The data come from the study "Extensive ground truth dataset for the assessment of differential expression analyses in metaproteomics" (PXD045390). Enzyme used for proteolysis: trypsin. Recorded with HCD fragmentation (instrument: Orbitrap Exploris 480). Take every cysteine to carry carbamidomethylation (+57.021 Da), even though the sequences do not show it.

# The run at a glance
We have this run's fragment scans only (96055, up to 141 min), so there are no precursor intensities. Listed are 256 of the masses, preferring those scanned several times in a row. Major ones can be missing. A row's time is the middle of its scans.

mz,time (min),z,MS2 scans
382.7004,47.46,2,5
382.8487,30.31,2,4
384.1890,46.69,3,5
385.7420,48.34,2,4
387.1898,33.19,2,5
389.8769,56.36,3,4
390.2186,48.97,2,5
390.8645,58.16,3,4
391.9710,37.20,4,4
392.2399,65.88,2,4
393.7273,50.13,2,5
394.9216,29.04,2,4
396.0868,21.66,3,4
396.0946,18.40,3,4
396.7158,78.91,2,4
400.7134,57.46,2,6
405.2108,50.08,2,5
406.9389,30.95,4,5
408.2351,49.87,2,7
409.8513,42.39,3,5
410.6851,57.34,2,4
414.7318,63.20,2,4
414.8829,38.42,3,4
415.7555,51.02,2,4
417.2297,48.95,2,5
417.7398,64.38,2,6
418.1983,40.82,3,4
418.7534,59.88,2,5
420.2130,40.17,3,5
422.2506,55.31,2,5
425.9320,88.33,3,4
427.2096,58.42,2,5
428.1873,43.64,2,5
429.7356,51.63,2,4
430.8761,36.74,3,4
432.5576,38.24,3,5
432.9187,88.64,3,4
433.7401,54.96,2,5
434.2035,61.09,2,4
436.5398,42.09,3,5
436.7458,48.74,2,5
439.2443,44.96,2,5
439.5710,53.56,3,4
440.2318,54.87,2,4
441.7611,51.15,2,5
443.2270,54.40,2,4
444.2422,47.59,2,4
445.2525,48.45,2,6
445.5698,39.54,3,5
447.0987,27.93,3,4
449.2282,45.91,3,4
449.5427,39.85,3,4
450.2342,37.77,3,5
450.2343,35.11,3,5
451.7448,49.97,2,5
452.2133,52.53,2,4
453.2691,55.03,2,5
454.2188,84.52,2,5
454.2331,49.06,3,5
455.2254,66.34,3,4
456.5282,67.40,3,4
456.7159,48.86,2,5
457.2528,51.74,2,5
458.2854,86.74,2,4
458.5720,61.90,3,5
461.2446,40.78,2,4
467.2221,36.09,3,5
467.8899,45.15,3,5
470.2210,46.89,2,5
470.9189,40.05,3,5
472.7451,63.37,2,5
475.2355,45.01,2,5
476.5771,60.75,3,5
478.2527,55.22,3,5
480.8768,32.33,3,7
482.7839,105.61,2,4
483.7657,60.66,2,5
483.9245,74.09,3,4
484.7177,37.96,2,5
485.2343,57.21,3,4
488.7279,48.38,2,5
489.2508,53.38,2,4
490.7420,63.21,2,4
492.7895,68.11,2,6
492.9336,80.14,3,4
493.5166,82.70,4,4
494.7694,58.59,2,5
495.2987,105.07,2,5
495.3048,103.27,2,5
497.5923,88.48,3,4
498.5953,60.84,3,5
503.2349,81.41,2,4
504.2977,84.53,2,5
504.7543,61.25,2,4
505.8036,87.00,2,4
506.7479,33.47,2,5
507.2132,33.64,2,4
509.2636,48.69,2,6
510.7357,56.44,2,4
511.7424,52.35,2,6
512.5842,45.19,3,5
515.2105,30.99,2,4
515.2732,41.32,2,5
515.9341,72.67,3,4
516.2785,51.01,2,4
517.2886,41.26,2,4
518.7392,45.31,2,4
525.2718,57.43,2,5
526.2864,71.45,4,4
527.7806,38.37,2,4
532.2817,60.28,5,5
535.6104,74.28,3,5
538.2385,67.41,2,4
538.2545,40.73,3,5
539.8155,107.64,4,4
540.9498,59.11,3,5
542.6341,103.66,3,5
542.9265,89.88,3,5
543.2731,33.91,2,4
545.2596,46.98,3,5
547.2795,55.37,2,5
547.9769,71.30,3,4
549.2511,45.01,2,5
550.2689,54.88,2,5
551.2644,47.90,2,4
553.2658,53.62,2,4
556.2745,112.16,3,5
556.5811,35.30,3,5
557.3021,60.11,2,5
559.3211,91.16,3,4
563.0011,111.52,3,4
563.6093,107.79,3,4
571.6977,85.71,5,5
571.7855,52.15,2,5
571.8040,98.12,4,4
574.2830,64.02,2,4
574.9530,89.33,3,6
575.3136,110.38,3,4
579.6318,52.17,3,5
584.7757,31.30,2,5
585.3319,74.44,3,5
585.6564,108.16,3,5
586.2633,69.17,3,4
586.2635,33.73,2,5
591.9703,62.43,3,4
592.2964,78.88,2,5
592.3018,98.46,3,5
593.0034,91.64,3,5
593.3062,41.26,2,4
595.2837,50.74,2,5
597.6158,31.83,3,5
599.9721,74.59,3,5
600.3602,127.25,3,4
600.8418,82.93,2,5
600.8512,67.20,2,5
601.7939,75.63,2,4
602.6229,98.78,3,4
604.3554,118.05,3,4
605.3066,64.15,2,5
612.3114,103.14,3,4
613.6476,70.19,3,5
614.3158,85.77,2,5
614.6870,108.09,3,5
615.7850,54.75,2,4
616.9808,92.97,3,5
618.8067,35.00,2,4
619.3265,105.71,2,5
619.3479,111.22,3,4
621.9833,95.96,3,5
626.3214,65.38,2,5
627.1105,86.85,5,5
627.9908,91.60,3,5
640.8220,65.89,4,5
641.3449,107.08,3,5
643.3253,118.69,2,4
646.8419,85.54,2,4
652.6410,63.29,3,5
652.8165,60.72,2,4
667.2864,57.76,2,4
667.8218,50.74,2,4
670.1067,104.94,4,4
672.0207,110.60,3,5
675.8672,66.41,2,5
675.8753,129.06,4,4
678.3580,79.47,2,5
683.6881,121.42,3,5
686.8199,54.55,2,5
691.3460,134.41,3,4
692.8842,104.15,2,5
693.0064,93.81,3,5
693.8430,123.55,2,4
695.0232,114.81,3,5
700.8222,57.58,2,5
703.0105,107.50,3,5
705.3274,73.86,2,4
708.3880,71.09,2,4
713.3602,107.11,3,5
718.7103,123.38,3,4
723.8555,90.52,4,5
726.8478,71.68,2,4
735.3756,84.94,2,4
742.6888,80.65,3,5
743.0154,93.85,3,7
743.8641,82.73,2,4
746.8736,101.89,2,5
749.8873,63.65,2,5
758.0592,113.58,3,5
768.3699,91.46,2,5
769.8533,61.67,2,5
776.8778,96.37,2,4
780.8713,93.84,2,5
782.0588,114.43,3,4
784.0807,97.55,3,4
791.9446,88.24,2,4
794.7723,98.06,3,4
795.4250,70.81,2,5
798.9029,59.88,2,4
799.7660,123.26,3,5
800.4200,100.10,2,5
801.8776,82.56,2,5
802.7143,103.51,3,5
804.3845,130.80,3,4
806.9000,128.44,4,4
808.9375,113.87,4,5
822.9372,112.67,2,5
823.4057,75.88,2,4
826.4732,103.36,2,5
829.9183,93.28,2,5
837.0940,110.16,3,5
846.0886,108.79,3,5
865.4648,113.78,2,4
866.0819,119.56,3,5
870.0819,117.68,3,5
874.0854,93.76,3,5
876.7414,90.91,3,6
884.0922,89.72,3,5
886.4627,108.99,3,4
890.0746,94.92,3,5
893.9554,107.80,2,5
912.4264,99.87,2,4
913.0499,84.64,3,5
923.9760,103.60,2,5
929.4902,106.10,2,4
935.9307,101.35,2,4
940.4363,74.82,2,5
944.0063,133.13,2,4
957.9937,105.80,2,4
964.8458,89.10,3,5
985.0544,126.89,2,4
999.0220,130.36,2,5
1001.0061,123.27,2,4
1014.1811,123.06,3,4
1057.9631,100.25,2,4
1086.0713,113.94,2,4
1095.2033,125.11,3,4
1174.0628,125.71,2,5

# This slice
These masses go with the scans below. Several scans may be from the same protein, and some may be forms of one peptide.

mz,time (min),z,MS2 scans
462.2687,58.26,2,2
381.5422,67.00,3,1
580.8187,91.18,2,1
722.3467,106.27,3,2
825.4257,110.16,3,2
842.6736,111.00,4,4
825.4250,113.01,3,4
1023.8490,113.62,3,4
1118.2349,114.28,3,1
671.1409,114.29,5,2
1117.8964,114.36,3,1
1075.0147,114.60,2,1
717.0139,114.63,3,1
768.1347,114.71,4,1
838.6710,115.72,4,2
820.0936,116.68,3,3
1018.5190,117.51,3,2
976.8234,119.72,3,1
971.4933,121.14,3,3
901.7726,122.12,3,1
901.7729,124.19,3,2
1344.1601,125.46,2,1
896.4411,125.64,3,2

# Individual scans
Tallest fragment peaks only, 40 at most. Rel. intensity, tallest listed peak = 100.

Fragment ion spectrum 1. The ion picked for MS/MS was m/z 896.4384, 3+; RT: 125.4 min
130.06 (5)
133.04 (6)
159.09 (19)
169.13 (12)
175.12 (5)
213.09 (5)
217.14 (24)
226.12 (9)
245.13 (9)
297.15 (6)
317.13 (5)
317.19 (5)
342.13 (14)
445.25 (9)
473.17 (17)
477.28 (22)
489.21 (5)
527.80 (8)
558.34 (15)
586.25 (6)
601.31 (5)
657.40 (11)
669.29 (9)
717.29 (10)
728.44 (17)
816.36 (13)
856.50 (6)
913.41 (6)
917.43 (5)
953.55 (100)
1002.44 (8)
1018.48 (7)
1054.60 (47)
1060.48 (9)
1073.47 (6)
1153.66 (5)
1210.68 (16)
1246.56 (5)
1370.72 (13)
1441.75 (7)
Annotated peaks: 175.12 = y1 +R, 317.19 = y3 +AA, 445.25 = y4 +Q, 558.34 = y5 +I, 657.40 = y6 +V, 728.44 = y7 +A, 856.50 = y8 +Q, 953.55 = y9 +P, 477.28 = y9²⁺, 1054.60 = y10 +T, 527.80 = y10²⁺, 1153.66 = y11 +V, 1210.68 = y12 +G, 1370.72 = y13 +C, 1441.75 = y14 +A, 245.13 = b2 +IM, 586.25 = b5 +PDE, 717.29 = b6 +M, 913.41 = b8 +PV, 1060.48 = b9 +F, 1246.56 = b10 +W, 217.14 = a2, 213.09 = int PD, 226.12 = int PQ, 297.15 = int PQA, 317.13 = int CGV, 342.13 = int PDE, 473.17 = int MPDE, 601.31 = int PVFWA, 669.29 = int PDEMPV, 133.04 = imm C(cam), 159.09 = imm W
Call: IMPDEMPVFWACGVTPQAVIQAAR
Posterior probability: 99%
Protein: Putative hydro-lyase RL2444 (RL2444, Q1MGI5, Rhizobium johnstonii)

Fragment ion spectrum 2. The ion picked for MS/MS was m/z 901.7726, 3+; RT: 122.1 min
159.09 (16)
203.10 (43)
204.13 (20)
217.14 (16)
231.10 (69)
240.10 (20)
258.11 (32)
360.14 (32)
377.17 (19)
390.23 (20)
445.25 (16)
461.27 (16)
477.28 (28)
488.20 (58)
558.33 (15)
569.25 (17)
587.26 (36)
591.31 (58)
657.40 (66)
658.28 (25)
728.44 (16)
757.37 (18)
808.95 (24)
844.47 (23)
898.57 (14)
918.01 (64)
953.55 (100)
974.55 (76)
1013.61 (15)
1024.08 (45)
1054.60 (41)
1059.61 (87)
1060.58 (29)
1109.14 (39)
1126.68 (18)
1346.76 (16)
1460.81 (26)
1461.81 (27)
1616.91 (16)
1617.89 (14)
Against scan 1, this peptide measures about 16.00 Da heavier. Shared peaks include that scan's y4, y5, y6, y7, y9, y9²⁺ and y10.
Annotated peaks: 445.25 = y4, 558.33 = y5 +I, 657.40 = y6 +V, 728.44 = y7 +A, 953.55 = y9 +PQ, 477.28 = y9²⁺, 1054.60 = y10 +T, 217.14 = a2, 159.09 = imm W
Call: IMPDEM[Oxidation]PVFWACGVTPQAVIQAAR
Posterior probability: 65%
Not ruled out: IM[Oxidation]PDEMPVFWACGVTPQAVIQAAR 25%
Protein: Putative hydro-lyase RL2444 (RL2444, Q1MGI5, Rhizobium johnstonii)

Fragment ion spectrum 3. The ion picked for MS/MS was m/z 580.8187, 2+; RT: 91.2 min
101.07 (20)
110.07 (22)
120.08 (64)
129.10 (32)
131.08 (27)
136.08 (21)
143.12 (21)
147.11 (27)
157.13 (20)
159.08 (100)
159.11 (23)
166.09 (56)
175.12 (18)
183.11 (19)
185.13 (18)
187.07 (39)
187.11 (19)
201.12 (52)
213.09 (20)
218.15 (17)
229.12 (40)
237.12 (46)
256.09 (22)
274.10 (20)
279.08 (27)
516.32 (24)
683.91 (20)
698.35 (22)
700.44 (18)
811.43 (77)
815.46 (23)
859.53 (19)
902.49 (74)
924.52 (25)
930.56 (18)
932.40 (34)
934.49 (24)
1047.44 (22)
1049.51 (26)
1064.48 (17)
Annotated peaks: 166.09 = y1 +F, 237.12 = y2 +A, 698.35 = b7, 811.43 = b8 +L, 924.52 = b9 +I, 120.08 = imm F
Call: TDKPNAALIAF
Posterior probability: 80%
Not ruled out: none of these 20%
Protein: Putative hydro-lyase RL2444 (RL2444, Q1MGI5, Rhizobium johnstonii), if the peptide is right

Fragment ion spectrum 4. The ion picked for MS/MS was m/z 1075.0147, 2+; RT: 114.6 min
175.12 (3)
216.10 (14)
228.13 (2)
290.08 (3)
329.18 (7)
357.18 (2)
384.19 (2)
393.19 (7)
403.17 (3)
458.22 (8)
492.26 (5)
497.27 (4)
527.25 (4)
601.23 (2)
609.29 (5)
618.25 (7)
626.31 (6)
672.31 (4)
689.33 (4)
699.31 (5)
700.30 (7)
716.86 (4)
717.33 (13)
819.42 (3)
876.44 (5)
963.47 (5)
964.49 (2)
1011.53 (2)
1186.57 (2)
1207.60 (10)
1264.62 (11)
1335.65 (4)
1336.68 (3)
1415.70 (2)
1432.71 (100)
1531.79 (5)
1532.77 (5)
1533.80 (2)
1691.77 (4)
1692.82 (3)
Annotated peaks: 175.12 = y1 +R, 393.19 = y3 +SM, 492.26 = y4 +V, 819.42 = y7 +PMV, 876.44 = y8 +G, 963.47 = y9 +S, 1207.60 = y11 +PF, 1264.62 = y12 +G, 1335.65 = y13 +A, 1432.71 = y14 +P, 716.86 = y14²⁺, 1531.79 = y15 +V, 216.10 = b2 +TN, 329.18 = b3 +I, 458.22 = b4 +E, 618.25 = b5 +C, 717.33 = b6 +V, 1186.57 = b11, 1415.70 = y14-NH3, 601.23 = b5-NH3, 699.31 = b6-H2O, 700.30 = b6-NH3, 689.33 = a6, 228.13 = int NI, 290.08 = int EC, 357.18 = int NIE, 403.17 = int IEC
Call: TNIECVPAGPFSGPMVVSMR
Posterior probability: 99%
Protein: Putative hydro-lyase RL2444 (RL2444, Q1MGI5, Rhizobium johnstonii)

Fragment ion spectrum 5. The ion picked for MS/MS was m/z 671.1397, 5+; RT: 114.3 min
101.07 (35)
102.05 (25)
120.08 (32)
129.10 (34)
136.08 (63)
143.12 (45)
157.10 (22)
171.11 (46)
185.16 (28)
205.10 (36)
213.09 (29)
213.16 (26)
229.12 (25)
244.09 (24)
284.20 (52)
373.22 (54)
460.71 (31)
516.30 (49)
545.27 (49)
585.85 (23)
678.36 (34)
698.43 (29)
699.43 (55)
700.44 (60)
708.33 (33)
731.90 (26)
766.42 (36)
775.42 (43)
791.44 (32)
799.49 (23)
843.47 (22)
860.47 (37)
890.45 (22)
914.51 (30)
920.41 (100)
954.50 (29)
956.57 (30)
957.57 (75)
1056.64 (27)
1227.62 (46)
Annotated peaks: 373.22 = y3 +PTR, 545.27 = y5 +GD, 708.33 = y6 +Y, 920.41 = y8 +PD, 460.71 = y8²⁺, 731.90 = b15²⁺, 775.42 = b16²⁺ +S, 860.47 = b18²⁺ +IG, 766.42 = b16-H2O²⁺, 284.20 = int IGL, 101.07 = imm Q, 102.05 = imm E, 136.08 = imm Y
Call: MPAVHGAPIHIGLPASIGIENLDQPDYGDPTR
Posterior probability: 60%
Not ruled out: none of these 40%
Protein: Putative hydro-lyase RL2444 (RL2444, Q1MGI5, Rhizobium johnstonii), if the peptide is right

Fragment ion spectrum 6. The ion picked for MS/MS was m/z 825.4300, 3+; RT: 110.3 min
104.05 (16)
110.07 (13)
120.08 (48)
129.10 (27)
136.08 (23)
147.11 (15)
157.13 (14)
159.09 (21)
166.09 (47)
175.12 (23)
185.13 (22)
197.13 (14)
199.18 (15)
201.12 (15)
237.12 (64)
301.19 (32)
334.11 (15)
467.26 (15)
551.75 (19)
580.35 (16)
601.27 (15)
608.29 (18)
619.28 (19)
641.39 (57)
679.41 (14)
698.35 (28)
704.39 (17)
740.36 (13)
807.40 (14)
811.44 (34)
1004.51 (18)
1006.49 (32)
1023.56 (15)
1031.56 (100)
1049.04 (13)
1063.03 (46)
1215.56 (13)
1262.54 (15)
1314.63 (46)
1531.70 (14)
Annotated peaks: 166.09 = y1 +F, 237.12 = y2 +A, 551.75 = b10²⁺, 1215.56 = b11 +L, 608.29 = b11²⁺, 1314.63 = b12 +V, 1006.49 = b19²⁺, 1063.03 = b20²⁺ +L, 467.26 = int PNAAL, 580.35 = int PNAALI, 104.05 = imm M, 110.07 = imm H, 120.08 = imm F
Call: FAITHAPGCM[Oxidation]LVTDKPNAALIAF
Posterior probability: 90%
Protein: Putative hydro-lyase RL2444 (RL2444, Q1MGI5, Rhizobium johnstonii)

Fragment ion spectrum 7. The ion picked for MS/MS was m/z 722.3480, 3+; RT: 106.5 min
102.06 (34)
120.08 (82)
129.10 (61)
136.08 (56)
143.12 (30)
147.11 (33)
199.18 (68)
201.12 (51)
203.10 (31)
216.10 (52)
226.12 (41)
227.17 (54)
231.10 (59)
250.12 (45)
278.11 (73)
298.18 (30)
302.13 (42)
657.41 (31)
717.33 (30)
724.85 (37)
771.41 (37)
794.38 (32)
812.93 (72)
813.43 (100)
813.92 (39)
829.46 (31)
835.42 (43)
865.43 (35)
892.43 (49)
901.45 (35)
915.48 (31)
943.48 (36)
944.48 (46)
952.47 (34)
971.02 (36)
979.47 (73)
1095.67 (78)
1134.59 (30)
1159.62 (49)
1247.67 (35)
Annotated peaks: 835.42 = y7, 892.43 = y8 +G, 979.47 = y9 +S, 724.85 = y14²⁺, 216.10 = b2 +TN, 717.33 = b6, 771.41 = y7-CH4SO, 102.06 = imm E, 120.08 = imm F
Call: TNIECVPAGPFSGPM[Oxidation]VVSMR
Posterior probability: 50%
Not ruled out: TNIECVPAGPFSGPMVVSM[Oxidation]R 40%
Protein: Putative hydro-lyase RL2444 (RL2444, Q1MGI5, Rhizobium johnstonii)

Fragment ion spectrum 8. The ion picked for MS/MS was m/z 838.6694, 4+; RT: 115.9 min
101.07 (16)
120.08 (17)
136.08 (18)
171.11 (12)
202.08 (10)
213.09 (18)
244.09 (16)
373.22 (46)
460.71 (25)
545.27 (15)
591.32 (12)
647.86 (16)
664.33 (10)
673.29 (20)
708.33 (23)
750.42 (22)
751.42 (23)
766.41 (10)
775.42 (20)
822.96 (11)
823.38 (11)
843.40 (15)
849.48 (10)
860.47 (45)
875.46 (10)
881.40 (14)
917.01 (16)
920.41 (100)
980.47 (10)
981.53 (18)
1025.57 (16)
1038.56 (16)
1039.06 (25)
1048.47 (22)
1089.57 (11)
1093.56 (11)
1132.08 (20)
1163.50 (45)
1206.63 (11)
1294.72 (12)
Annotated peaks: 373.22 = y3 +PTR, 545.27 = y5 +GD, 708.33 = y6 +Y, 920.41 = y8 +PD, 460.71 = y8²⁺, 1048.47 = y9 +Q, 1163.50 = y10 +D, 664.33 = b7, 591.32 = b12²⁺, 1294.72 = b13 +L, 647.86 = b13²⁺, 775.42 = b16²⁺ +PAS, 860.47 = b18²⁺ +IG, 917.01 = b19²⁺ +I, 981.53 = b20²⁺ +E, 1038.56 = b21²⁺ +N, 766.41 = b16-H2O²⁺, 822.96 = b17-H2O²⁺, 171.11 = int AV, 213.09 = int PD, 244.09 = int EN, 101.07 = imm Q, 136.08 = imm Y, 1039.06 = b21²⁺ iso1
Call: MPAVHGAPIHIGLPASIGIENLDQPDYGDPTR
Posterior probability: 90%
Protein: Putative hydro-lyase RL2444 (RL2444, Q1MGI5, Rhizobium johnstonii)

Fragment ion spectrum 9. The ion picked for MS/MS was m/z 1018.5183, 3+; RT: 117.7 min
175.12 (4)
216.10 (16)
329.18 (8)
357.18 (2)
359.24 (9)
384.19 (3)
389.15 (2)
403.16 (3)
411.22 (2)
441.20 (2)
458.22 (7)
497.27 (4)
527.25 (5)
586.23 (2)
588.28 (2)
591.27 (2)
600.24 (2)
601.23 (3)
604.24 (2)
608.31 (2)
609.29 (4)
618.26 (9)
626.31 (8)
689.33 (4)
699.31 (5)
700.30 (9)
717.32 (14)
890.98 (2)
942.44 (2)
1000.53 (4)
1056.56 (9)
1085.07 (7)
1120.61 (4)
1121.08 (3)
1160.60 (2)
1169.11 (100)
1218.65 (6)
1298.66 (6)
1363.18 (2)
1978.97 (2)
Compared with scan 4, this peptide measures about 904.52 Da heavier. Shared peaks include that scan's b2, b3, b4, b5, b6 and y1. Shifted by that mass, divided by the ion's charge: scan 4's y14²⁺ to 1169.11 (y23²⁺ here).
Annotated peaks: 175.12 = y1 +R, 359.24 = y3 +AI, 890.98 = y17²⁺, 1056.56 = y20²⁺ +PFS, 1085.07 = y21²⁺ +G, 1169.11 = y23²⁺ +PA, 1218.65 = y24²⁺ +V, 1298.66 = y25²⁺ +C, 1363.18 = y26²⁺ +E, 216.10 = b2 +TN, 329.18 = b3 +I, 458.22 = b4 +E, 618.26 = b5 +C, 717.32 = b6 +V, 1160.60 = y23-NH3²⁺, 441.20 = b4-NH3, 600.24 = b5-H2O, 601.23 = b5-NH3, 699.31 = b6-H2O, 700.30 = b6-NH3, 689.33 = a6, 357.18 = int NIE, 389.15 = int ECV, 403.16 = int IEC
Call: TNIECVPAGPFSGPMVVSMRPLAPADAIR
Posterior probability: 90%
Protein: Putative hydro-lyase RL2444 (RL2444, Q1MGI5, Rhizobium johnstonii)

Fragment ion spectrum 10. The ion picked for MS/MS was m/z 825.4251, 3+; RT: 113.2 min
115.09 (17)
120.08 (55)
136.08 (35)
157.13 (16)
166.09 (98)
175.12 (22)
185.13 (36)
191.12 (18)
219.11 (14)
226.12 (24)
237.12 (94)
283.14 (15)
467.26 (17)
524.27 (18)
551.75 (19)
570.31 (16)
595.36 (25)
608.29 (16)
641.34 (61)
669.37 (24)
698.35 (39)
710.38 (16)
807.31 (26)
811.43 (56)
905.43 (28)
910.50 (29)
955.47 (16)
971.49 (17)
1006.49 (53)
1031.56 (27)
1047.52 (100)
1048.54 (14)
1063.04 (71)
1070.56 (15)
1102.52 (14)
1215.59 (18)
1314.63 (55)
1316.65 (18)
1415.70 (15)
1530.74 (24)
The same precursor as scan 6, but 3 min later. Recurring here: that scan's b10²⁺, b11, b11²⁺, b12, b19²⁺, b20²⁺, y1 and y2.
Annotated peaks: 166.09 = y1 +F, 237.12 = y2 +A, 219.11 = b2 +FA, 570.31 = b5 +ITH, 641.34 = b6 +A, 955.47 = b9 +PGC, 551.75 = b10²⁺ +M[Oxidation], 1215.59 = b11 +L, 608.29 = b11²⁺, 1314.63 = b12 +V, 1415.70 = b13 +T, 1530.74 = b14 +D, 1006.49 = b19²⁺, 1063.04 = b20²⁺ +L, 191.12 = a2, 157.13 = int AI-CO, 185.13 = int AI, 283.14 = int PNA, 467.26 = int PNAAL, 120.08 = imm F
Call: FAITHAPGCM[Oxidation]LVTDKPNAALIAF
Posterior probability: 99%
Protein: Putative hydro-lyase RL2444 (RL2444, Q1MGI5, Rhizobium johnstonii)

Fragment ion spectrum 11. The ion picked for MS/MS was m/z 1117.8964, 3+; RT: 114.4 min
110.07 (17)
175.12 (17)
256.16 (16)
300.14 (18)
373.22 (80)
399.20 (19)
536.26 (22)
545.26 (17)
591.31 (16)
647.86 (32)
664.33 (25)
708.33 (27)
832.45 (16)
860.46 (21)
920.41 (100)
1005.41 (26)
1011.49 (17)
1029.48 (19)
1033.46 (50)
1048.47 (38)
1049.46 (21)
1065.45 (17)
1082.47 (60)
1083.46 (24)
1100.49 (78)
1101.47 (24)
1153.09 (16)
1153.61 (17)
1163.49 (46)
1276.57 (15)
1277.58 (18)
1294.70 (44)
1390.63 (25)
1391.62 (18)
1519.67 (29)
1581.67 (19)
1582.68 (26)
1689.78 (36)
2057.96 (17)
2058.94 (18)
The same neutral mass as scan 8, at another charge, but 2 min earlier. The peaks in common include that scan's b13²⁺, b18²⁺, y3, y5, y6, y8, y9 and y10.
Annotated peaks: 175.12 = y1 +R, 373.22 = y3 +PT, 545.26 = y5 +GD, 708.33 = y6 +Y, 920.41 = y8 +PD, 1048.47 = y9 +Q, 1163.49 = y10 +D, 1276.57 = y11 +L, 1390.63 = y12 +N, 1519.67 = y13 +E, 1689.78 = y15 +GI, 2057.96 = y19, 1029.48 = y19²⁺, 300.14 = b3 +MPA, 399.20 = b4 +V, 536.26 = b5 +H, 664.33 = b7 +GA, 591.31 = b12²⁺, 1294.70 = b13 +L, 647.86 = b13²⁺, 860.46 = b18²⁺, 110.07 = imm H, 1277.58 = y11 iso1
Call: MPAVHGAPIHIGLPASIGIENLDQPDYGDPTR
Posterior probability: 99%
Protein: Putative hydro-lyase RL2444 (RL2444, Q1MGI5, Rhizobium johnstonii)

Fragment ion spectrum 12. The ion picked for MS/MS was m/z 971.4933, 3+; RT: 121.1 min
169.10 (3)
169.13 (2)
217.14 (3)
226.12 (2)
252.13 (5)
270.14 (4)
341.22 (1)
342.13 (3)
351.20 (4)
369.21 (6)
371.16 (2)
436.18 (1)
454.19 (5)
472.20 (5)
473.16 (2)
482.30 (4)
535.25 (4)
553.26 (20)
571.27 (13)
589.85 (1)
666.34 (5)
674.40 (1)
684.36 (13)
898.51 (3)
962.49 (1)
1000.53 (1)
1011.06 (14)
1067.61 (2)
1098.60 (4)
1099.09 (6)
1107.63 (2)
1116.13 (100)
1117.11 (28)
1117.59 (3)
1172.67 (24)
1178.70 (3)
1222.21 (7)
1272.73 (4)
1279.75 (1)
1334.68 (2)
Relative to scan 1, the neutral mass is about 225.16 Da heavier. Moved by the same mass, divided by the ion's charge: scan 1's y9 to 1178.70 (y11 here), y9²⁺ to 589.85 (y11²⁺ here), y10 to 1279.75 (y12 here).
Annotated peaks: 1178.70 = y11, 589.85 = y11²⁺, 1279.75 = y12 +T, 1000.53 = y18²⁺, 1098.60 = y20²⁺ +PV, 1334.68 = y24²⁺, 217.14 = a2, 1099.09 = y20²⁺ iso1
Call: IMPDEMPVFWACGVTPQAVIQAARPK
Posterior probability: 60%
Not ruled out: none of these 40%
Protein: Putative hydro-lyase RL2444 (RL2444, Q1MGI5, Rhizobium johnstonii), if the peptide is right
Probably mixed in: SDPATVIPLPQPVLLPVESSAERFPVR (3+, m/z 972.21): 371.16 = b4, 472.20 = b5, 571.27 = b6, 674.40 = y5, 684.36 = b7

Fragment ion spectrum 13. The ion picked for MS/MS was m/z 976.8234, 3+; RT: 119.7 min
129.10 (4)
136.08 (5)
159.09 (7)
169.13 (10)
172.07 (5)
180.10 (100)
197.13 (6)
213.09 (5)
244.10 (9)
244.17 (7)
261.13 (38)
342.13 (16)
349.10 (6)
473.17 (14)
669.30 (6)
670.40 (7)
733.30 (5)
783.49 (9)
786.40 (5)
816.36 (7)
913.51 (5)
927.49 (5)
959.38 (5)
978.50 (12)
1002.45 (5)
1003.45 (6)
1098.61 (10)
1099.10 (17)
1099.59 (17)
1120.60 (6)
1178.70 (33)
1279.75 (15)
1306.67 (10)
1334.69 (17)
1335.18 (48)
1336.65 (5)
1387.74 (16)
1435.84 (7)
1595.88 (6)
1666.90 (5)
Annotated peaks: 244.17 = y2 +PK, 670.40 = y6, 783.49 = y7 +I, 1178.70 = y11, 1279.75 = y12 +T, 1435.84 = y14 +GV, 1595.88 = y15 +C, 1666.90 = y16 +A, 1098.61 = y20²⁺, 1334.69 = y24²⁺, 261.13 = b2 +IM[Oxidation], 733.30 = b6, 129.10 = y1-H2O, 197.13 = b2-CH4SO, 669.30 = b6-CH4SO, 342.13 = int PDE, 159.09 = imm W, 1335.18 = y24²⁺ iso1
Call: IM[Oxidation]PDEMPVFWACGVTPQAVIQAARPK
Posterior probability: 90%
Protein: Putative hydro-lyase RL2444 (RL2444, Q1MGI5, Rhizobium johnstonii)

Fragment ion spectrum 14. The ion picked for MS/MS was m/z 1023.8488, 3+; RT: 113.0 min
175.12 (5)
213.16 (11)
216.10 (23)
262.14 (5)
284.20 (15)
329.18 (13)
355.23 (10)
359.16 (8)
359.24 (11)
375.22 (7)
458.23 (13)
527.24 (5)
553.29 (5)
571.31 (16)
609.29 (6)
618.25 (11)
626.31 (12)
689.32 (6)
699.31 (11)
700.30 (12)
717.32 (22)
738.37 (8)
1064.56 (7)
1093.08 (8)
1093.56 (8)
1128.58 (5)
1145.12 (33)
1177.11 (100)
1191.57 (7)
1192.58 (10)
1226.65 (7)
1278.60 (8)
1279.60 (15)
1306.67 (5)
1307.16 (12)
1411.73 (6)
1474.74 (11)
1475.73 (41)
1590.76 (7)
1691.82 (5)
Against scan 9, this peptide measures about 15.99 Da heavier. Recurring here: scan 9's b2, b3, b4, b5, b6, y1 and y3. Moved by the same mass, divided by the ion's charge: scan 9's y20²⁺ to 1064.56, y21²⁺ to 1093.08, y23²⁺ to 1177.11, y24²⁺ to 1226.65, y25²⁺ to 1306.67.
Annotated peaks: 175.12 = y1 +R, 359.24 = y3 +AI, 1064.56 = y20²⁺, 1093.08 = y21²⁺ +G, 1128.58 = y22²⁺ +A, 1177.11 = y23²⁺ +P, 1226.65 = y24²⁺ +V, 1306.67 = y25²⁺ +C, 216.10 = b2 +TN, 329.18 = b3 +I, 458.23 = b4 +E, 618.25 = b5 +C, 717.32 = b6 +V, 1145.12 = y23-CH4SO²⁺, 1475.73 = y28-H2O²⁺, 699.31 = b6-H2O, 700.30 = b6-NH3
Call: TNIECVPAGPFSGPM[Oxidation]VVSMRPLAPADAIR
Posterior probability: 75%
Not ruled out: TNIECVPAGPFSGPMVVSM[Oxidation]RPLAPADAIR 10%
Protein: Putative hydro-lyase RL2444 (RL2444, Q1MGI5, Rhizobium johnstonii)

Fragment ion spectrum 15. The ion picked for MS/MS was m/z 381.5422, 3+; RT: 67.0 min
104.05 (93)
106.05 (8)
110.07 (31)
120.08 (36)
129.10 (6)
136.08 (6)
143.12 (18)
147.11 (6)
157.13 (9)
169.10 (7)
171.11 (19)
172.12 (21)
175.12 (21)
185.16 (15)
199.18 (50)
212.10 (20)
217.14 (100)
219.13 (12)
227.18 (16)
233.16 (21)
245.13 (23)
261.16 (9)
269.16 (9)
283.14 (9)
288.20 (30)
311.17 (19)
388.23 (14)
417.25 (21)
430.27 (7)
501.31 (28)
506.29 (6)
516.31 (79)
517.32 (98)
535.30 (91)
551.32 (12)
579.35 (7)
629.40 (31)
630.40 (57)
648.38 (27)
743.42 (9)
Annotated peaks: 269.16 = y2 +HI, 506.29 = y10²⁺, 104.05 = imm M, 110.07 = imm H
Call: MPAVHGAPIHI
Posterior probability: 30%
Not ruled out: ATPELDVEIR 25%; none of these 45%
Protein: Putative hydro-lyase RL2444 (RL2444, Q1MGI5, Rhizobium johnstonii), if the peptide is right

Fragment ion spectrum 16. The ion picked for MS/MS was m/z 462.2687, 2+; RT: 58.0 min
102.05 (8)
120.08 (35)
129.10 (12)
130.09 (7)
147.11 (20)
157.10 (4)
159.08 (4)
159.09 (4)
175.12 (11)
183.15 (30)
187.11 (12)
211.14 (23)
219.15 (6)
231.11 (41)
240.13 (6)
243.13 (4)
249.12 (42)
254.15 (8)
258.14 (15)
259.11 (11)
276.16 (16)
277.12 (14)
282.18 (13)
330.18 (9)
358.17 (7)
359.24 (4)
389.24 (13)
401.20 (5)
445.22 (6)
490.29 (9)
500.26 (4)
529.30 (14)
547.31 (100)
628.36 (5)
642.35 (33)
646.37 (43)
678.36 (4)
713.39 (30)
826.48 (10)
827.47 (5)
Annotated peaks: 175.12 = y1 +R, 359.24 = y3 +AI, 642.35 = y6 +PAD, 713.39 = y7 +A, 826.48 = y8 +L, 211.14 = b2 +PL, 282.18 = b3 +A, 183.15 = a2, 240.13 = int APA
Call: PLAPADAIR
Posterior probability: 99%
Protein: Putative hydro-lyase RL2444 (RL2444, Q1MGI5, Rhizobium johnstonii)

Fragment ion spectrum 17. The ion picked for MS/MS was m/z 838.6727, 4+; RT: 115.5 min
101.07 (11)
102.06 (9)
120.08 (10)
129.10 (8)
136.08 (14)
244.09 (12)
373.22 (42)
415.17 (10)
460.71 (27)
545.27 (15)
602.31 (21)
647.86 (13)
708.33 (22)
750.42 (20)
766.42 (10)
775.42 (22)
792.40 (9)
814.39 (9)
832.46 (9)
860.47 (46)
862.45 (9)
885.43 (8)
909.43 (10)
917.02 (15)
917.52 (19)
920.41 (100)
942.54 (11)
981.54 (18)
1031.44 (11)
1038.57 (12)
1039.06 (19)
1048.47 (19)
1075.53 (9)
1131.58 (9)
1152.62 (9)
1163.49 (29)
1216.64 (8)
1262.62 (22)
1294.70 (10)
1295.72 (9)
Same neutral mass as scan 11, in a different charge state. The peaks in common include that scan's b13²⁺, b18²⁺, y3, y5, y6, y8, y9 and y10.
Annotated peaks: 373.22 = y3 +PTR, 545.27 = y5 +GD, 708.33 = y6 +Y, 920.41 = y8 +PD, 460.71 = y8²⁺, 1048.47 = y9 +Q, 1163.49 = y10 +D, 1294.70 = b13, 647.86 = b13²⁺, 775.42 = b16²⁺ +PAS, 860.47 = b18²⁺ +IG, 917.02 = b19²⁺ +I, 981.54 = b20²⁺ +E, 1038.57 = b21²⁺ +N, 1152.62 = b23²⁺ +LD, 1216.64 = b24²⁺ +Q, 1031.44 = y9-NH3, 766.42 = b16-H2O²⁺, 244.09 = int EN, 101.07 = imm Q, 102.06 = imm E, 136.08 = imm Y, 917.52 = b19²⁺ iso1
Call: MPAVHGAPIHIGLPASIGIENLDQPDYGDPTR
Posterior probability: 90%
Protein: Putative hydro-lyase RL2444 (RL2444, Q1MGI5, Rhizobium johnstonii)

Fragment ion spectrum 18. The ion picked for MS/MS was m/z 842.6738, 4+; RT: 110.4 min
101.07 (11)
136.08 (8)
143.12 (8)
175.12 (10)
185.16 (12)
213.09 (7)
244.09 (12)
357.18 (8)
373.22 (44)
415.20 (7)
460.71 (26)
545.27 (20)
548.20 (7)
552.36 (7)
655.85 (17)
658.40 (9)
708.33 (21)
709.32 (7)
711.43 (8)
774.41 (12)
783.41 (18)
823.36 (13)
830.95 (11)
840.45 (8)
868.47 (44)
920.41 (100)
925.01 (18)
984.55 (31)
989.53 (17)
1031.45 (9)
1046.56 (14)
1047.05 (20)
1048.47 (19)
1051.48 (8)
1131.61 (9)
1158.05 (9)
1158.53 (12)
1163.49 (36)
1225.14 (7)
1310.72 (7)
Against scan 11, the neutral mass is about 16.00 Da heavier. The peaks in common include that scan's y1, y3, y5, y6, y8, y9 and y10. Shifted by that mass, divided by the ion's charge: that scan's b4 to 415.20, b13 to 1310.72, b13²⁺ to 655.85, b18²⁺ to 868.47.
Annotated peaks: 175.12 = y1 +R, 373.22 = y3 +PT, 545.27 = y5 +GD, 708.33 = y6 +Y, 823.36 = y7 +D, 920.41 = y8 +P, 460.71 = y8²⁺, 1048.47 = y9 +Q, 1163.49 = y10 +D, 415.20 = b4, 1310.72 = b13, 655.85 = b13²⁺, 783.41 = b16²⁺ +PAS, 868.47 = b18²⁺ +IG, 925.01 = b19²⁺ +I, 989.53 = b20²⁺ +E, 1046.56 = b21²⁺ +N, 1031.45 = y9-NH3, 774.41 = b16-H2O²⁺, 830.95 = b17-H2O²⁺, 213.09 = int PD, 244.09 = int EN, 357.18 = int IEN, 548.20 = int PDYGD, 101.07 = imm Q, 136.08 = imm Y, 1047.05 = b21²⁺ iso1
Call: M[Oxidation]PAVHGAPIHIGLPASIGIENLDQPDYGDPTR
Posterior probability: 90%
Protein: Putative hydro-lyase RL2444 (RL2444, Q1MGI5, Rhizobium johnstonii)

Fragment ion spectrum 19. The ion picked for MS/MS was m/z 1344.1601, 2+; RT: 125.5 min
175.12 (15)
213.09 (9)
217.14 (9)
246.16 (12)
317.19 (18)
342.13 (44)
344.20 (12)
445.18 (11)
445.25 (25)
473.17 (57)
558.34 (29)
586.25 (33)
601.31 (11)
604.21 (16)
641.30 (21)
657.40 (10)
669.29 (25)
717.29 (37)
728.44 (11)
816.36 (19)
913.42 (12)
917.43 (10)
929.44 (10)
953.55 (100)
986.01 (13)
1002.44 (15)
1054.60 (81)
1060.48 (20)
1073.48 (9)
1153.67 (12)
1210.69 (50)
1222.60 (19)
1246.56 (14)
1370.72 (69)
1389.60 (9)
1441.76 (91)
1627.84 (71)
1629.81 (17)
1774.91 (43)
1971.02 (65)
Same neutral mass as scan 1, in a different charge state and at about the same time. Recurring here: that scan's y6, y7, y9, y10, y11, y12, y13 and y14.
Annotated peaks: 175.12 = y1 +R, 246.16 = y2 +A, 317.19 = y3 +A, 445.25 = y4 +Q, 558.34 = y5 +I, 657.40 = y6 +V, 728.44 = y7 +A, 953.55 = y9 +PQ, 1054.60 = y10 +T, 1153.67 = y11 +V, 1210.69 = y12 +G, 1370.72 = y13 +C, 1441.76 = y14 +A, 1627.84 = y15 +W, 1774.91 = y16 +F, 1971.02 = y18 +PV, 986.01 = y18²⁺, 586.25 = b5, 717.29 = b6 +M, 913.42 = b8 +PV, 1060.48 = b9 +F, 1246.56 = b10 +W, 217.14 = a2, 213.09 = int PD, 342.13 = int PDE, 344.20 = int PVF, 473.17 = int MPDE, 601.31 = int PVFWA, 669.29 = int PDEMPV
Call: IMPDEMPVFWACGVTPQAVIQAAR
Posterior probability: 99%
Protein: Putative hydro-lyase RL2444 (RL2444, Q1MGI5, Rhizobium johnstonii)

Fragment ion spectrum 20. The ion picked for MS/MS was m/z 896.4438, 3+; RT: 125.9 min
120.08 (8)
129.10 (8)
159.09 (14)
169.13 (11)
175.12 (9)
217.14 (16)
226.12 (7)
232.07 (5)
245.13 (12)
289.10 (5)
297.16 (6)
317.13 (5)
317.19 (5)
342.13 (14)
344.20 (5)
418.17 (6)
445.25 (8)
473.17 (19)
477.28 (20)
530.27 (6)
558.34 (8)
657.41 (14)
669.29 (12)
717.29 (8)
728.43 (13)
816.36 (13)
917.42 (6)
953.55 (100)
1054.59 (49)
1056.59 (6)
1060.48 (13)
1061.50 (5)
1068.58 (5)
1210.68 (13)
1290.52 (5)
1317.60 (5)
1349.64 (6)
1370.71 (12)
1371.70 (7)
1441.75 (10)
Same neutral mass as scan 19, at another charge and at about the same time. The peaks in common include that scan's y5, y6, y7, y9, y10, y12, y13 and y14.
Annotated peaks: 175.12 = y1 +R, 317.19 = y3 +AA, 445.25 = y4 +Q, 558.34 = y5 +I, 657.41 = y6 +V, 728.43 = y7 +A, 953.55 = y9 +PQ, 477.28 = y9²⁺, 1054.59 = y10 +T, 1210.68 = y12 +GV, 1370.71 = y13 +C, 1441.75 = y14 +A, 245.13 = b2 +IM, 717.29 = b6, 1060.48 = b9 +PVF, 1317.60 = b11 +WA, 217.14 = a2, 226.12 = int PQ, 232.07 = int AC, 289.10 = int ACG, 297.16 = int PQA, 317.13 = int CGV, 342.13 = int PDE, 344.20 = int PVF, 473.17 = int MPDE, 530.27 = int PVFW, 669.29 = int PDEMPV, 120.08 = imm F, 159.09 = imm W
Call: IMPDEMPVFWACGVTPQAVIQAAR
Posterior probability: 99%
Protein: Putative hydro-lyase RL2444 (RL2444, Q1MGI5, Rhizobium johnstonii)

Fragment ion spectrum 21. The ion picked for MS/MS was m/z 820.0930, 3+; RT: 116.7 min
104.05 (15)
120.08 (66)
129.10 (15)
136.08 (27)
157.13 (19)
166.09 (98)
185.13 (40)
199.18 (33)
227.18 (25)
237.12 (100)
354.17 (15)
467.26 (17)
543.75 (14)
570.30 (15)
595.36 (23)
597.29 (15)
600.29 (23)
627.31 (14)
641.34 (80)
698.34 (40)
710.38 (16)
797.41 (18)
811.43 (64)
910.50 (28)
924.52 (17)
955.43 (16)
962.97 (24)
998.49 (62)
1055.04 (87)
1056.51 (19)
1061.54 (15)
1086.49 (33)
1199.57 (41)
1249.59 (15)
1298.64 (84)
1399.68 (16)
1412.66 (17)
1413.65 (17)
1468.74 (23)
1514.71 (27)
Relative to scan 10, this peptide measures about 16.00 Da lighter. Shared peaks include scan 10's b5, b6, y1 and y2. Moved by the same mass, divided by the ion's charge: scan 10's b10²⁺ to 543.75, b11 to 1199.57, b11²⁺ to 600.29, b12 to 1298.64, b13 to 1399.68.
Annotated peaks: 166.09 = y1 +F, 237.12 = y2 +A, 570.30 = b5, 641.34 = b6 +A, 955.43 = b9 +PGC, 1086.49 = b10 +M, 543.75 = b10²⁺, 1199.57 = b11 +L, 600.29 = b11²⁺, 1298.64 = b12 +V, 1399.68 = b13 +T, 1514.71 = b14 +D, 962.97 = b18²⁺, 998.49 = b19²⁺ +A, 1055.04 = b20²⁺ +L, 157.13 = int AI-CO, 185.13 = int AI, 199.18 = int LI-CO, 227.18 = int LI, 354.17 = int PNAA, 467.26 = int PNAAL, 104.05 = imm M, 120.08 = imm F
Call: FAITHAPGCMLVTDKPNAALIAF
Posterior probability: 99%
Protein: Putative hydro-lyase RL2444 (RL2444, Q1MGI5, Rhizobium johnstonii)

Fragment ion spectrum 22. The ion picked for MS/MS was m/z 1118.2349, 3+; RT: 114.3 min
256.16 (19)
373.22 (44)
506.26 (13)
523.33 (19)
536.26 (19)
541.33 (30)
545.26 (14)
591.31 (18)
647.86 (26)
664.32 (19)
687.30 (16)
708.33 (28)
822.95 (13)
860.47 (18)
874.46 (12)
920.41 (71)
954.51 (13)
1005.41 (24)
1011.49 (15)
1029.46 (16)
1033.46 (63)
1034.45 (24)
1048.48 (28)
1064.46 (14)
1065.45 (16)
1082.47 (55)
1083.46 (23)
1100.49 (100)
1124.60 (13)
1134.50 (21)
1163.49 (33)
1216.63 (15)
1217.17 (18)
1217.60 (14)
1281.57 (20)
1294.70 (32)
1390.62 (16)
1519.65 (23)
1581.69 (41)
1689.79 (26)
Annotated peaks: 373.22 = y3 +PTR, 545.26 = y5 +GD, 708.33 = y6 +Y, 920.41 = y8 +PD, 1048.48 = y9 +Q, 1163.49 = y10 +D, 1390.62 = y12 +NL, 1519.65 = y13 +E, 536.26 = b5, 664.32 = b7 +GA, 874.46 = b9 +PI, 506.26 = b10²⁺ +H, 1124.60 = b11 +I, 591.31 = b12²⁺ +G, 1294.70 = b13 +L, 647.86 = b13²⁺, 860.47 = b18²⁺, 1216.63 = b24²⁺, 687.30 = y12-NH3²⁺, 822.95 = b17-H2O²⁺
Call: MPAVHGAPIHIGLPASIGIENLDQPDYGDPTR as its M+1 isotope
Posterior probability: 99%
Protein: Putative hydro-lyase RL2444 (RL2444, Q1MGI5, Rhizobium johnstonii)

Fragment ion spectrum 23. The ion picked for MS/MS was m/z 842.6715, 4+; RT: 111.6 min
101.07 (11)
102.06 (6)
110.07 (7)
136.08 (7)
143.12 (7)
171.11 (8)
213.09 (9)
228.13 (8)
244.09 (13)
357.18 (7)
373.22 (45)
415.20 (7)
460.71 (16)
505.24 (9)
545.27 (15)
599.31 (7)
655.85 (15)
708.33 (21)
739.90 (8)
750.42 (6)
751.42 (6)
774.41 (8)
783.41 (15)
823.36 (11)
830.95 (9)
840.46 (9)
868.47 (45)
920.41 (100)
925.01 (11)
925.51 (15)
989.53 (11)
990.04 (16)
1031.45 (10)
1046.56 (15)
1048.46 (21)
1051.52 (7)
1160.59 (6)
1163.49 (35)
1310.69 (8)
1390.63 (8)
Same precursor as scan 18. Recurring here: scan 18's y3, y5, y6, y7, y8, y8²⁺, y9 and y10.
Annotated peaks: 373.22 = y3 +PTR, 545.27 = y5 +GD, 708.33 = y6 +Y, 823.36 = y7 +D, 920.41 = y8 +P, 460.71 = y8²⁺, 1048.46 = y9 +Q, 1163.49 = y10 +D, 1390.63 = y12 +NL, 415.20 = b4, 599.31 = b12²⁺, 1310.69 = b13 +L, 655.85 = b13²⁺, 739.90 = b15²⁺ +PA, 783.41 = b16²⁺ +S, 868.47 = b18²⁺ +IG, 925.01 = b19²⁺ +I, 989.53 = b20²⁺ +E, 1046.56 = b21²⁺ +N, 1031.45 = y9-NH3, 774.41 = b16-H2O²⁺, 830.95 = b17-H2O²⁺, 143.12 = int AV-CO, 171.11 = int AV, 213.09 = int PD, 228.13 = int NL, 244.09 = int EN, 357.18 = int IEN, 101.07 = imm Q, 102.06 = imm E, 110.07 = imm H, 136.08 = imm Y, 925.51 = b19²⁺ iso1, 990.04 = b20²⁺ iso1
Call: M[Oxidation]PAVHGAPIHIGLPASIGIENLDQPDYGDPTR
Posterior probability: 99%
Protein: Putative hydro-lyase RL2444 (RL2444, Q1MGI5, Rhizobium johnstonii)

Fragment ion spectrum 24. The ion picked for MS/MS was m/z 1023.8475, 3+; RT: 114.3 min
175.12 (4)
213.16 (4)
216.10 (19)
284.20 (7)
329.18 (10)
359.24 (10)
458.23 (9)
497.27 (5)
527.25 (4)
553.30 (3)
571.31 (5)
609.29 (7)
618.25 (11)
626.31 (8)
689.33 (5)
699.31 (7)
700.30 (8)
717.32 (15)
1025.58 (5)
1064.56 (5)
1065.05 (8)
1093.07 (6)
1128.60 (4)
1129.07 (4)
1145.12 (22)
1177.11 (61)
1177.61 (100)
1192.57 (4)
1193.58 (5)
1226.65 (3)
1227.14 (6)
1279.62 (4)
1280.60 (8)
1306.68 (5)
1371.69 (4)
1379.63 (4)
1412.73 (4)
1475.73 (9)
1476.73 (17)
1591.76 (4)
Compared with scan 9, the neutral mass is about 15.99 Da heavier. Recurring here: scan 9's b2, b3, b4, b5, b6, y1 and y3. Moved by the same mass, divided by the ion's charge: scan 9's y20²⁺ to 1064.56, y21²⁺ to 1093.07, y23²⁺ to 1177.11, y24²⁺ to 1226.65, y25²⁺ to 1306.68.
Annotated peaks: 175.12 = y1 +R, 359.24 = y3 +AI, 1064.56 = y20²⁺, 1093.07 = y21²⁺ +G, 1128.60 = y22²⁺ +A, 1177.11 = y23²⁺ +P, 1226.65 = y24²⁺ +V, 1306.68 = y25²⁺ +C, 216.10 = b2 +TN, 329.18 = b3 +I, 458.23 = b4 +E, 618.25 = b5 +C, 717.32 = b6 +V, 1145.12 = y23-CH4SO²⁺, 1475.73 = y28-H2O²⁺, 699.31 = b6-H2O, 700.30 = b6-NH3, 689.33 = a6, 1177.61 = y23²⁺ iso1
Call: TNIECVPAGPFSGPM[Oxidation]VVSMRPLAPADAIR
Posterior probability: 70%
Not ruled out: TNIECVPAGPFSGPMVVSM[Oxidation]RPLAPADAIR 20%
Protein: Putative hydro-lyase RL2444 (RL2444, Q1MGI5, Rhizobium johnstonii)

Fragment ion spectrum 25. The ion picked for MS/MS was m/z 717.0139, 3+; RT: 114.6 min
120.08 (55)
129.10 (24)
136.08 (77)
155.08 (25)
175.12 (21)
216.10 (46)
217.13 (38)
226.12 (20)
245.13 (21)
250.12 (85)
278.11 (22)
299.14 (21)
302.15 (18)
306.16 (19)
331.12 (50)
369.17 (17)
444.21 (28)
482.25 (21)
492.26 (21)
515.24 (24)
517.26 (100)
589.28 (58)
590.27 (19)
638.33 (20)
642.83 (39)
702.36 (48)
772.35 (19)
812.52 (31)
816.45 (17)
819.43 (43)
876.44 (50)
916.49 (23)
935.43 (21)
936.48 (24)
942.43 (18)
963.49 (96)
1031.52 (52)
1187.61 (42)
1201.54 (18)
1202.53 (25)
The same neutral mass as scan 4, at another charge and at about the same time. Shared peaks include that scan's b2, y1, y4, y7, y8 and y9.
Annotated peaks: 175.12 = y1 +R, 306.16 = y2 +M, 492.26 = y4 +VS, 819.43 = y7 +PMV, 876.44 = y8 +G, 963.49 = y9 +S, 216.10 = b2 +TN, 942.43 = b9, 226.12 = int PAG, 302.15 = int GPF, 120.08 = imm F
Call: TNIECVPAGPFSGPMVVSMR
Posterior probability: 90%
Protein: Putative hydro-lyase RL2444 (RL2444, Q1MGI5, Rhizobium johnstonii)

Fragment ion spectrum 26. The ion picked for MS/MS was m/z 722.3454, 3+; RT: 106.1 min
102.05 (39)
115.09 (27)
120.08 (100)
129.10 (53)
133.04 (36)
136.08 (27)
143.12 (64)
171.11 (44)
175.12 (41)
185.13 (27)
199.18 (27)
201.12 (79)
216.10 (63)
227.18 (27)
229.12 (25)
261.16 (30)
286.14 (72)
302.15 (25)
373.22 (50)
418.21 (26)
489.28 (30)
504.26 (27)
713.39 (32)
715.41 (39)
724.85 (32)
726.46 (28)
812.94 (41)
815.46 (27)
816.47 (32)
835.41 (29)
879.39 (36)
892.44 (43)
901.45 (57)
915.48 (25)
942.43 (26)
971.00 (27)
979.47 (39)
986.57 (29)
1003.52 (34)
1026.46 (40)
Relative to scan 25, this peptide measures about 15.99 Da heavier. Shared peaks include that scan's b2, b9 and y1. Shifted by that mass: scan 25's y7 to 835.41, y8 to 892.44, y9 to 979.47.
Annotated peaks: 175.12 = y1 +R, 835.41 = y7, 418.21 = y7²⁺, 892.44 = y8 +G, 979.47 = y9 +S, 724.85 = y14²⁺, 216.10 = b2 +TN, 942.43 = b9, 102.05 = imm E, 120.08 = imm F, 133.04 = imm C(cam)
Call: TNIECVPAGPFSGPM[Oxidation]VVSMR
Posterior probability: 60%
Not ruled out: TNIECVPAGPFSGPMVVSM[Oxidation]R 30%
Protein: Putative hydro-lyase RL2444 (RL2444, Q1MGI5, Rhizobium johnstonii)

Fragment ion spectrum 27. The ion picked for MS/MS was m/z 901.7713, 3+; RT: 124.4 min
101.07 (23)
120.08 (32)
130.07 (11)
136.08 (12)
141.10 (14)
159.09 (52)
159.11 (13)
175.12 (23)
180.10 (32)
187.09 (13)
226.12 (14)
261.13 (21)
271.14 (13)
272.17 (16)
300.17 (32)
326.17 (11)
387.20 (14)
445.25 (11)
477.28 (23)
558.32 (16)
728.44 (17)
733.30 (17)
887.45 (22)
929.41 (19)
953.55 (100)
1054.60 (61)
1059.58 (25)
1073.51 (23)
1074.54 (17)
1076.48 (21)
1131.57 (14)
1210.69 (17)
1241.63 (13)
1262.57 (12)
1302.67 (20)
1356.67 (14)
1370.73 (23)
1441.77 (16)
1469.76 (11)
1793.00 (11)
Against scan 20, the neutral mass is about 15.98 Da heavier. Recurring here: scan 20's y4, y7, y9, y9²⁺, y10, y12, y13 and y14. Shifted by that mass: scan 20's b9 to 1076.48.
Annotated peaks: 175.12 = y1 +R, 445.25 = y4 +QAA, 558.32 = y5 +I, 728.44 = y7 +AV, 953.55 = y9 +PQ, 477.28 = y9²⁺, 1054.60 = y10 +T, 1210.69 = y12 +GV, 1370.73 = y13 +C, 1441.77 = y14 +A, 261.13 = b2 +IM[Oxidation], 733.30 = b6, 929.41 = b8 +PV, 1076.48 = b9 +F, 1262.57 = b10 +W, 300.17 = y3-NH3, 226.12 = int PQ, 271.14 = int QAA, 101.07 = imm Q, 120.08 = imm F, 159.09 = imm W
Call: IM[Oxidation]PDEMPVFWACGVTPQAVIQAAR
Posterior probability: 90%
Not ruled out: IMPDEM[Oxidation]PVFWACGVTPQAVIQAAR 5%
Protein: Putative hydro-lyase RL2444 (RL2444, Q1MGI5, Rhizobium johnstonii)

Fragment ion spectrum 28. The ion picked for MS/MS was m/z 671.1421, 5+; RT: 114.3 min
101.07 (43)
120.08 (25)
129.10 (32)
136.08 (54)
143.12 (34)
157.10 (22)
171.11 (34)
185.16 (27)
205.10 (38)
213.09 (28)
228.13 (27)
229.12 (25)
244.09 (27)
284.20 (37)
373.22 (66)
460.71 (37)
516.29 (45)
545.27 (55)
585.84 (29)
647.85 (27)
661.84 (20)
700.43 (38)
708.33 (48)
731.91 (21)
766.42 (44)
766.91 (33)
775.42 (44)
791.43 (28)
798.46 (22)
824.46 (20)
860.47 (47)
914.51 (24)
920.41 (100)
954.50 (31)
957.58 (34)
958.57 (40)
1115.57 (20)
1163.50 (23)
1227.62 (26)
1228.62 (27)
Same neutral mass as scan 11, in a different charge state and at about the same time. Shared peaks include scan 11's b18²⁺, y3, y5, y6, y8 and y10.
Annotated peaks: 373.22 = y3 +PTR, 545.27 = y5 +GD, 708.33 = y6 +Y, 920.41 = y8 +PD, 460.71 = y8²⁺, 1163.50 = y10 +DQ, 731.91 = b15²⁺, 775.42 = b16²⁺ +S, 860.47 = b18²⁺ +IG, 766.42 = b16-H2O²⁺, 143.12 = int AV-CO, 171.11 = int AV, 213.09 = int PD, 228.13 = int NL, 229.12 = int LD, 244.09 = int EN, 284.20 = int IGL, 101.07 = imm Q, 136.08 = imm Y
Call: MPAVHGAPIHIGLPASIGIENLDQPDYGDPTR
Posterior probability: 90%
Protein: Putative hydro-lyase RL2444 (RL2444, Q1MGI5, Rhizobium johnstonii)

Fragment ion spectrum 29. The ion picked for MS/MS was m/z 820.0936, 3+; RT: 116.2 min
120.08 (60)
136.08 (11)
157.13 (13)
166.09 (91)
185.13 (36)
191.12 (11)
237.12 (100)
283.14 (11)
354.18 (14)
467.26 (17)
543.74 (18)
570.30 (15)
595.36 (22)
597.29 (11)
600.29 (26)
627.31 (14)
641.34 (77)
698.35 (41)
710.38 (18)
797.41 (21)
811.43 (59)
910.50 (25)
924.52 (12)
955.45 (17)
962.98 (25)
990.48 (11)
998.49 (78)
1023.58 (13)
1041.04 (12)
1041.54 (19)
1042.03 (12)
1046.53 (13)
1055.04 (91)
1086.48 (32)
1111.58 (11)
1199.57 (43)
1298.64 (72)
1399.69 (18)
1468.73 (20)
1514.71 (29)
Same precursor as scan 21 and at about the same time. The peaks in common include that scan's b12, b13, b14, b18²⁺, b19²⁺, b20²⁺, y1 and y2.
Annotated peaks: 166.09 = y1 +F, 237.12 = y2 +A, 570.30 = b5, 641.34 = b6 +A, 955.45 = b9 +PGC, 1086.48 = b10 +M, 543.74 = b10²⁺, 1199.57 = b11 +L, 600.29 = b11²⁺, 1298.64 = b12 +V, 1399.69 = b13 +T, 1514.71 = b14 +D, 962.98 = b18²⁺, 998.49 = b19²⁺ +A, 1055.04 = b20²⁺ +L, 1111.58 = b21²⁺ +I, 1046.53 = b20-NH3²⁺, 191.12 = a2, 157.13 = int AI-CO, 185.13 = int AI, 283.14 = int PNA, 354.18 = int PNAA, 467.26 = int PNAAL, 120.08 = imm F
Call: FAITHAPGCMLVTDKPNAALIAF
Posterior probability: 99%
Protein: Putative hydro-lyase RL2444 (RL2444, Q1MGI5, Rhizobium johnstonii)

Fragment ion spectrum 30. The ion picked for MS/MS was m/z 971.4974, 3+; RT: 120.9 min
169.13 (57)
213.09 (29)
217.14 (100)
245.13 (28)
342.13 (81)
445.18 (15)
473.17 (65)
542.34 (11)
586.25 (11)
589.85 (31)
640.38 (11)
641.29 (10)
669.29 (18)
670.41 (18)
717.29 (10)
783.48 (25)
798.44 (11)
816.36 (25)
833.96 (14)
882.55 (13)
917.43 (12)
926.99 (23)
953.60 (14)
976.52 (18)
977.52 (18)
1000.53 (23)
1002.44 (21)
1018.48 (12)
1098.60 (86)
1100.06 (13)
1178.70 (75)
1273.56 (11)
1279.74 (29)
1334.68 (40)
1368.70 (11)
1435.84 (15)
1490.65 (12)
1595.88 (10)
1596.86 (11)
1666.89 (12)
Relative to scan 13, the neutral mass is about 15.98 Da lighter. Shared peaks include scan 13's y7, y11, y12, y14, y15, y16, y20²⁺ and y24²⁺.
Annotated peaks: 542.34 = y5, 783.48 = y7 +IQ, 882.55 = y8 +V, 953.60 = y9 +A, 1178.70 = y11 +PQ, 589.85 = y11²⁺, 1279.74 = y12 +T, 640.38 = y12²⁺, 1435.84 = y14 +GV, 1595.88 = y15 +C, 798.44 = y15²⁺, 1666.89 = y16 +A, 833.96 = y16²⁺, 926.99 = y17²⁺ +W, 1000.53 = y18²⁺ +F, 1098.60 = y20²⁺ +PV, 1334.68 = y24²⁺, 245.13 = b2 +IM, 586.25 = b5 +PDE, 717.29 = b6 +M, 217.14 = a2, 213.09 = int PD, 342.13 = int PDE, 473.17 = int MPDE, 669.29 = int PDEMPV
Call: IMPDEMPVFWACGVTPQAVIQAARPK
Posterior probability: 99%
Protein: Putative hydro-lyase RL2444 (RL2444, Q1MGI5, Rhizobium johnstonii)

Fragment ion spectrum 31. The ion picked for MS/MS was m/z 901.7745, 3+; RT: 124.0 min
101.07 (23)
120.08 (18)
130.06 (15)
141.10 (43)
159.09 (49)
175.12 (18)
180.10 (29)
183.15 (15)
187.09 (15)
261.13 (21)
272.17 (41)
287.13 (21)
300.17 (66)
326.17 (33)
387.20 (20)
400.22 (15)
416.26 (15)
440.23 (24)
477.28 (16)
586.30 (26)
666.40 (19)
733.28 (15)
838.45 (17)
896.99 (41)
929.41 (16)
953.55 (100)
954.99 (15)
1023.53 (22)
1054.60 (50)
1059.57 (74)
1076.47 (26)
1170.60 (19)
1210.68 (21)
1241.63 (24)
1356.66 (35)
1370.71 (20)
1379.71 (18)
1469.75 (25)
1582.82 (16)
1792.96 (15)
Same precursor as scan 27 and at about the same time. Recurring here: that scan's b8, b9, y1, y9, y9²⁺, y10, y12 and y13.
Annotated peaks: 175.12 = y1 +R, 953.55 = y9, 477.28 = y9²⁺, 1054.60 = y10 +T, 1210.68 = y12 +GV, 1370.71 = y13 +C, 261.13 = b2 +IM[Oxidation], 733.28 = b6, 929.41 = b8 +PV, 1076.47 = b9 +F, 101.07 = imm Q, 120.08 = imm F, 159.09 = imm W
Call: IM[Oxidation]PDEMPVFWACGVTPQAVIQAAR
Posterior probability: 80%
Not ruled out: IMPDEM[Oxidation]PVFWACGVTPQAVIQAAR 10%
Protein: Putative hydro-lyase RL2444 (RL2444, Q1MGI5, Rhizobium johnstonii)

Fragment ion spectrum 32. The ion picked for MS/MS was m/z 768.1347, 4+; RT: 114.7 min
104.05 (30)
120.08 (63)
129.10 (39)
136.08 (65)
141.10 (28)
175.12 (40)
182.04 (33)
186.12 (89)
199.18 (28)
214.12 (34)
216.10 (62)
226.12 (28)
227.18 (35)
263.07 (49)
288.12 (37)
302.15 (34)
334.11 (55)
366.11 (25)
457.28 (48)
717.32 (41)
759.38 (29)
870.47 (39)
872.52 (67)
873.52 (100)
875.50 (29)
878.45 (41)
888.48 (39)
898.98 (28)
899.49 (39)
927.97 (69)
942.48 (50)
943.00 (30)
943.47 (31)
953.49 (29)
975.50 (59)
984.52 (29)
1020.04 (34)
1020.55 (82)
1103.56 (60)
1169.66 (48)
Annotated peaks: 175.12 = y1 +R, 870.47 = y16²⁺, 898.98 = y17²⁺ +G, 942.48 = y18²⁺ +S, 216.10 = b2 +TN, 717.32 = b6, 104.05 = imm M, 120.08 = imm F, 899.49 = y17²⁺ iso1
Call: TNIECVPAGPFSGPM[Oxidation]VVSMRPLAPADAIR
Posterior probability: 40%
Not ruled out: TNIECVPAGPFSGPMVVSM[Oxidation]RPLAPADAIR 20%; none of these 40%
Protein: Putative hydro-lyase RL2444 (RL2444, Q1MGI5, Rhizobium johnstonii), if the peptide is right

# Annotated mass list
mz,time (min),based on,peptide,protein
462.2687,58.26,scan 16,PLAPADAIR,RL2444
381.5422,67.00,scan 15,MPAVHGAPIHI (only a guess),"RL2444, if the peptide is right"
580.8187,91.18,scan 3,TDKPNAALIAF (uncertain),"RL2444, if the peptide is right"
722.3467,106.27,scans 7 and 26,TNIECVPAGPFSGPM[Oxidation]VVSMR (site uncertain),RL2444
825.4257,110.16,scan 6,FAITHAPGCM[Oxidation]LVTDKPNAALIAF,RL2444
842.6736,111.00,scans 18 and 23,M[Oxidation]PAVHGAPIHIGLPASIGIENLDQPDYGDPTR,RL2444
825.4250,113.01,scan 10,FAITHAPGCM[Oxidation]LVTDKPNAALIAF,RL2444
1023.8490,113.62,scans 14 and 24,TNIECVPAGPFSGPM[Oxidation]VVSMRPLAPADAIR (site uncertain),RL2444
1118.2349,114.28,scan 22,MPAVHGAPIHIGLPASIGIENLDQPDYGDPTR as its M+1 isotope,RL2444
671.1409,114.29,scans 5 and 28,MPAVHGAPIHIGLPASIGIENLDQPDYGDPTR,RL2444
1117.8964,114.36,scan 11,MPAVHGAPIHIGLPASIGIENLDQPDYGDPTR,RL2444
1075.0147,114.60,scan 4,TNIECVPAGPFSGPMVVSMR,RL2444
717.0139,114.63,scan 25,TNIECVPAGPFSGPMVVSMR,RL2444
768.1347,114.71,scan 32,TNIECVPAGPFSGPM[Oxidation]VVSMRPLAPADAIR (only a guess),"RL2444, if the peptide is right"
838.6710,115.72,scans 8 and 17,MPAVHGAPIHIGLPASIGIENLDQPDYGDPTR,RL2444
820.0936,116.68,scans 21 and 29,FAITHAPGCMLVTDKPNAALIAF,RL2444
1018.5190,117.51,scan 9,TNIECVPAGPFSGPMVVSMRPLAPADAIR,RL2444
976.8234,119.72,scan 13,IM[Oxidation]PDEMPVFWACGVTPQAVIQAARPK,RL2444
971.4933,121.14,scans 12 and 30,IMPDEMPVFWACGVTPQAVIQAARPK,RL2444
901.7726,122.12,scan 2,IMPDEM[Oxidation]PVFWACGVTPQAVIQAAR (site uncertain),RL2444
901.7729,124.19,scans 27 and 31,IM[Oxidation]PDEMPVFWACGVTPQAVIQAAR (site uncertain),RL2444
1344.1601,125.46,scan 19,IMPDEMPVFWACGVTPQAVIQAAR,RL2444
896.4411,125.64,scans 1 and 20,IMPDEMPVFWACGVTPQAVIQAAR,RL2444

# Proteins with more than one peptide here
- Scans 1, 2, 4, 6, 7, 8, 9, 10, 11, 13, 14, 16, 17, 18, 19, 20, 21, 22, 23, 24, 25, 26, 27, 28, 29, 30 and 31: 7 peptides of Putative hydro-lyase RL2444 (RL2444, Q1MGI5, Rhizobium johnstonii). These scans cover residues 153-181 and 189-269 of its 269 residues. Scans 3, 5, 12, 15 and 32 may belong here too.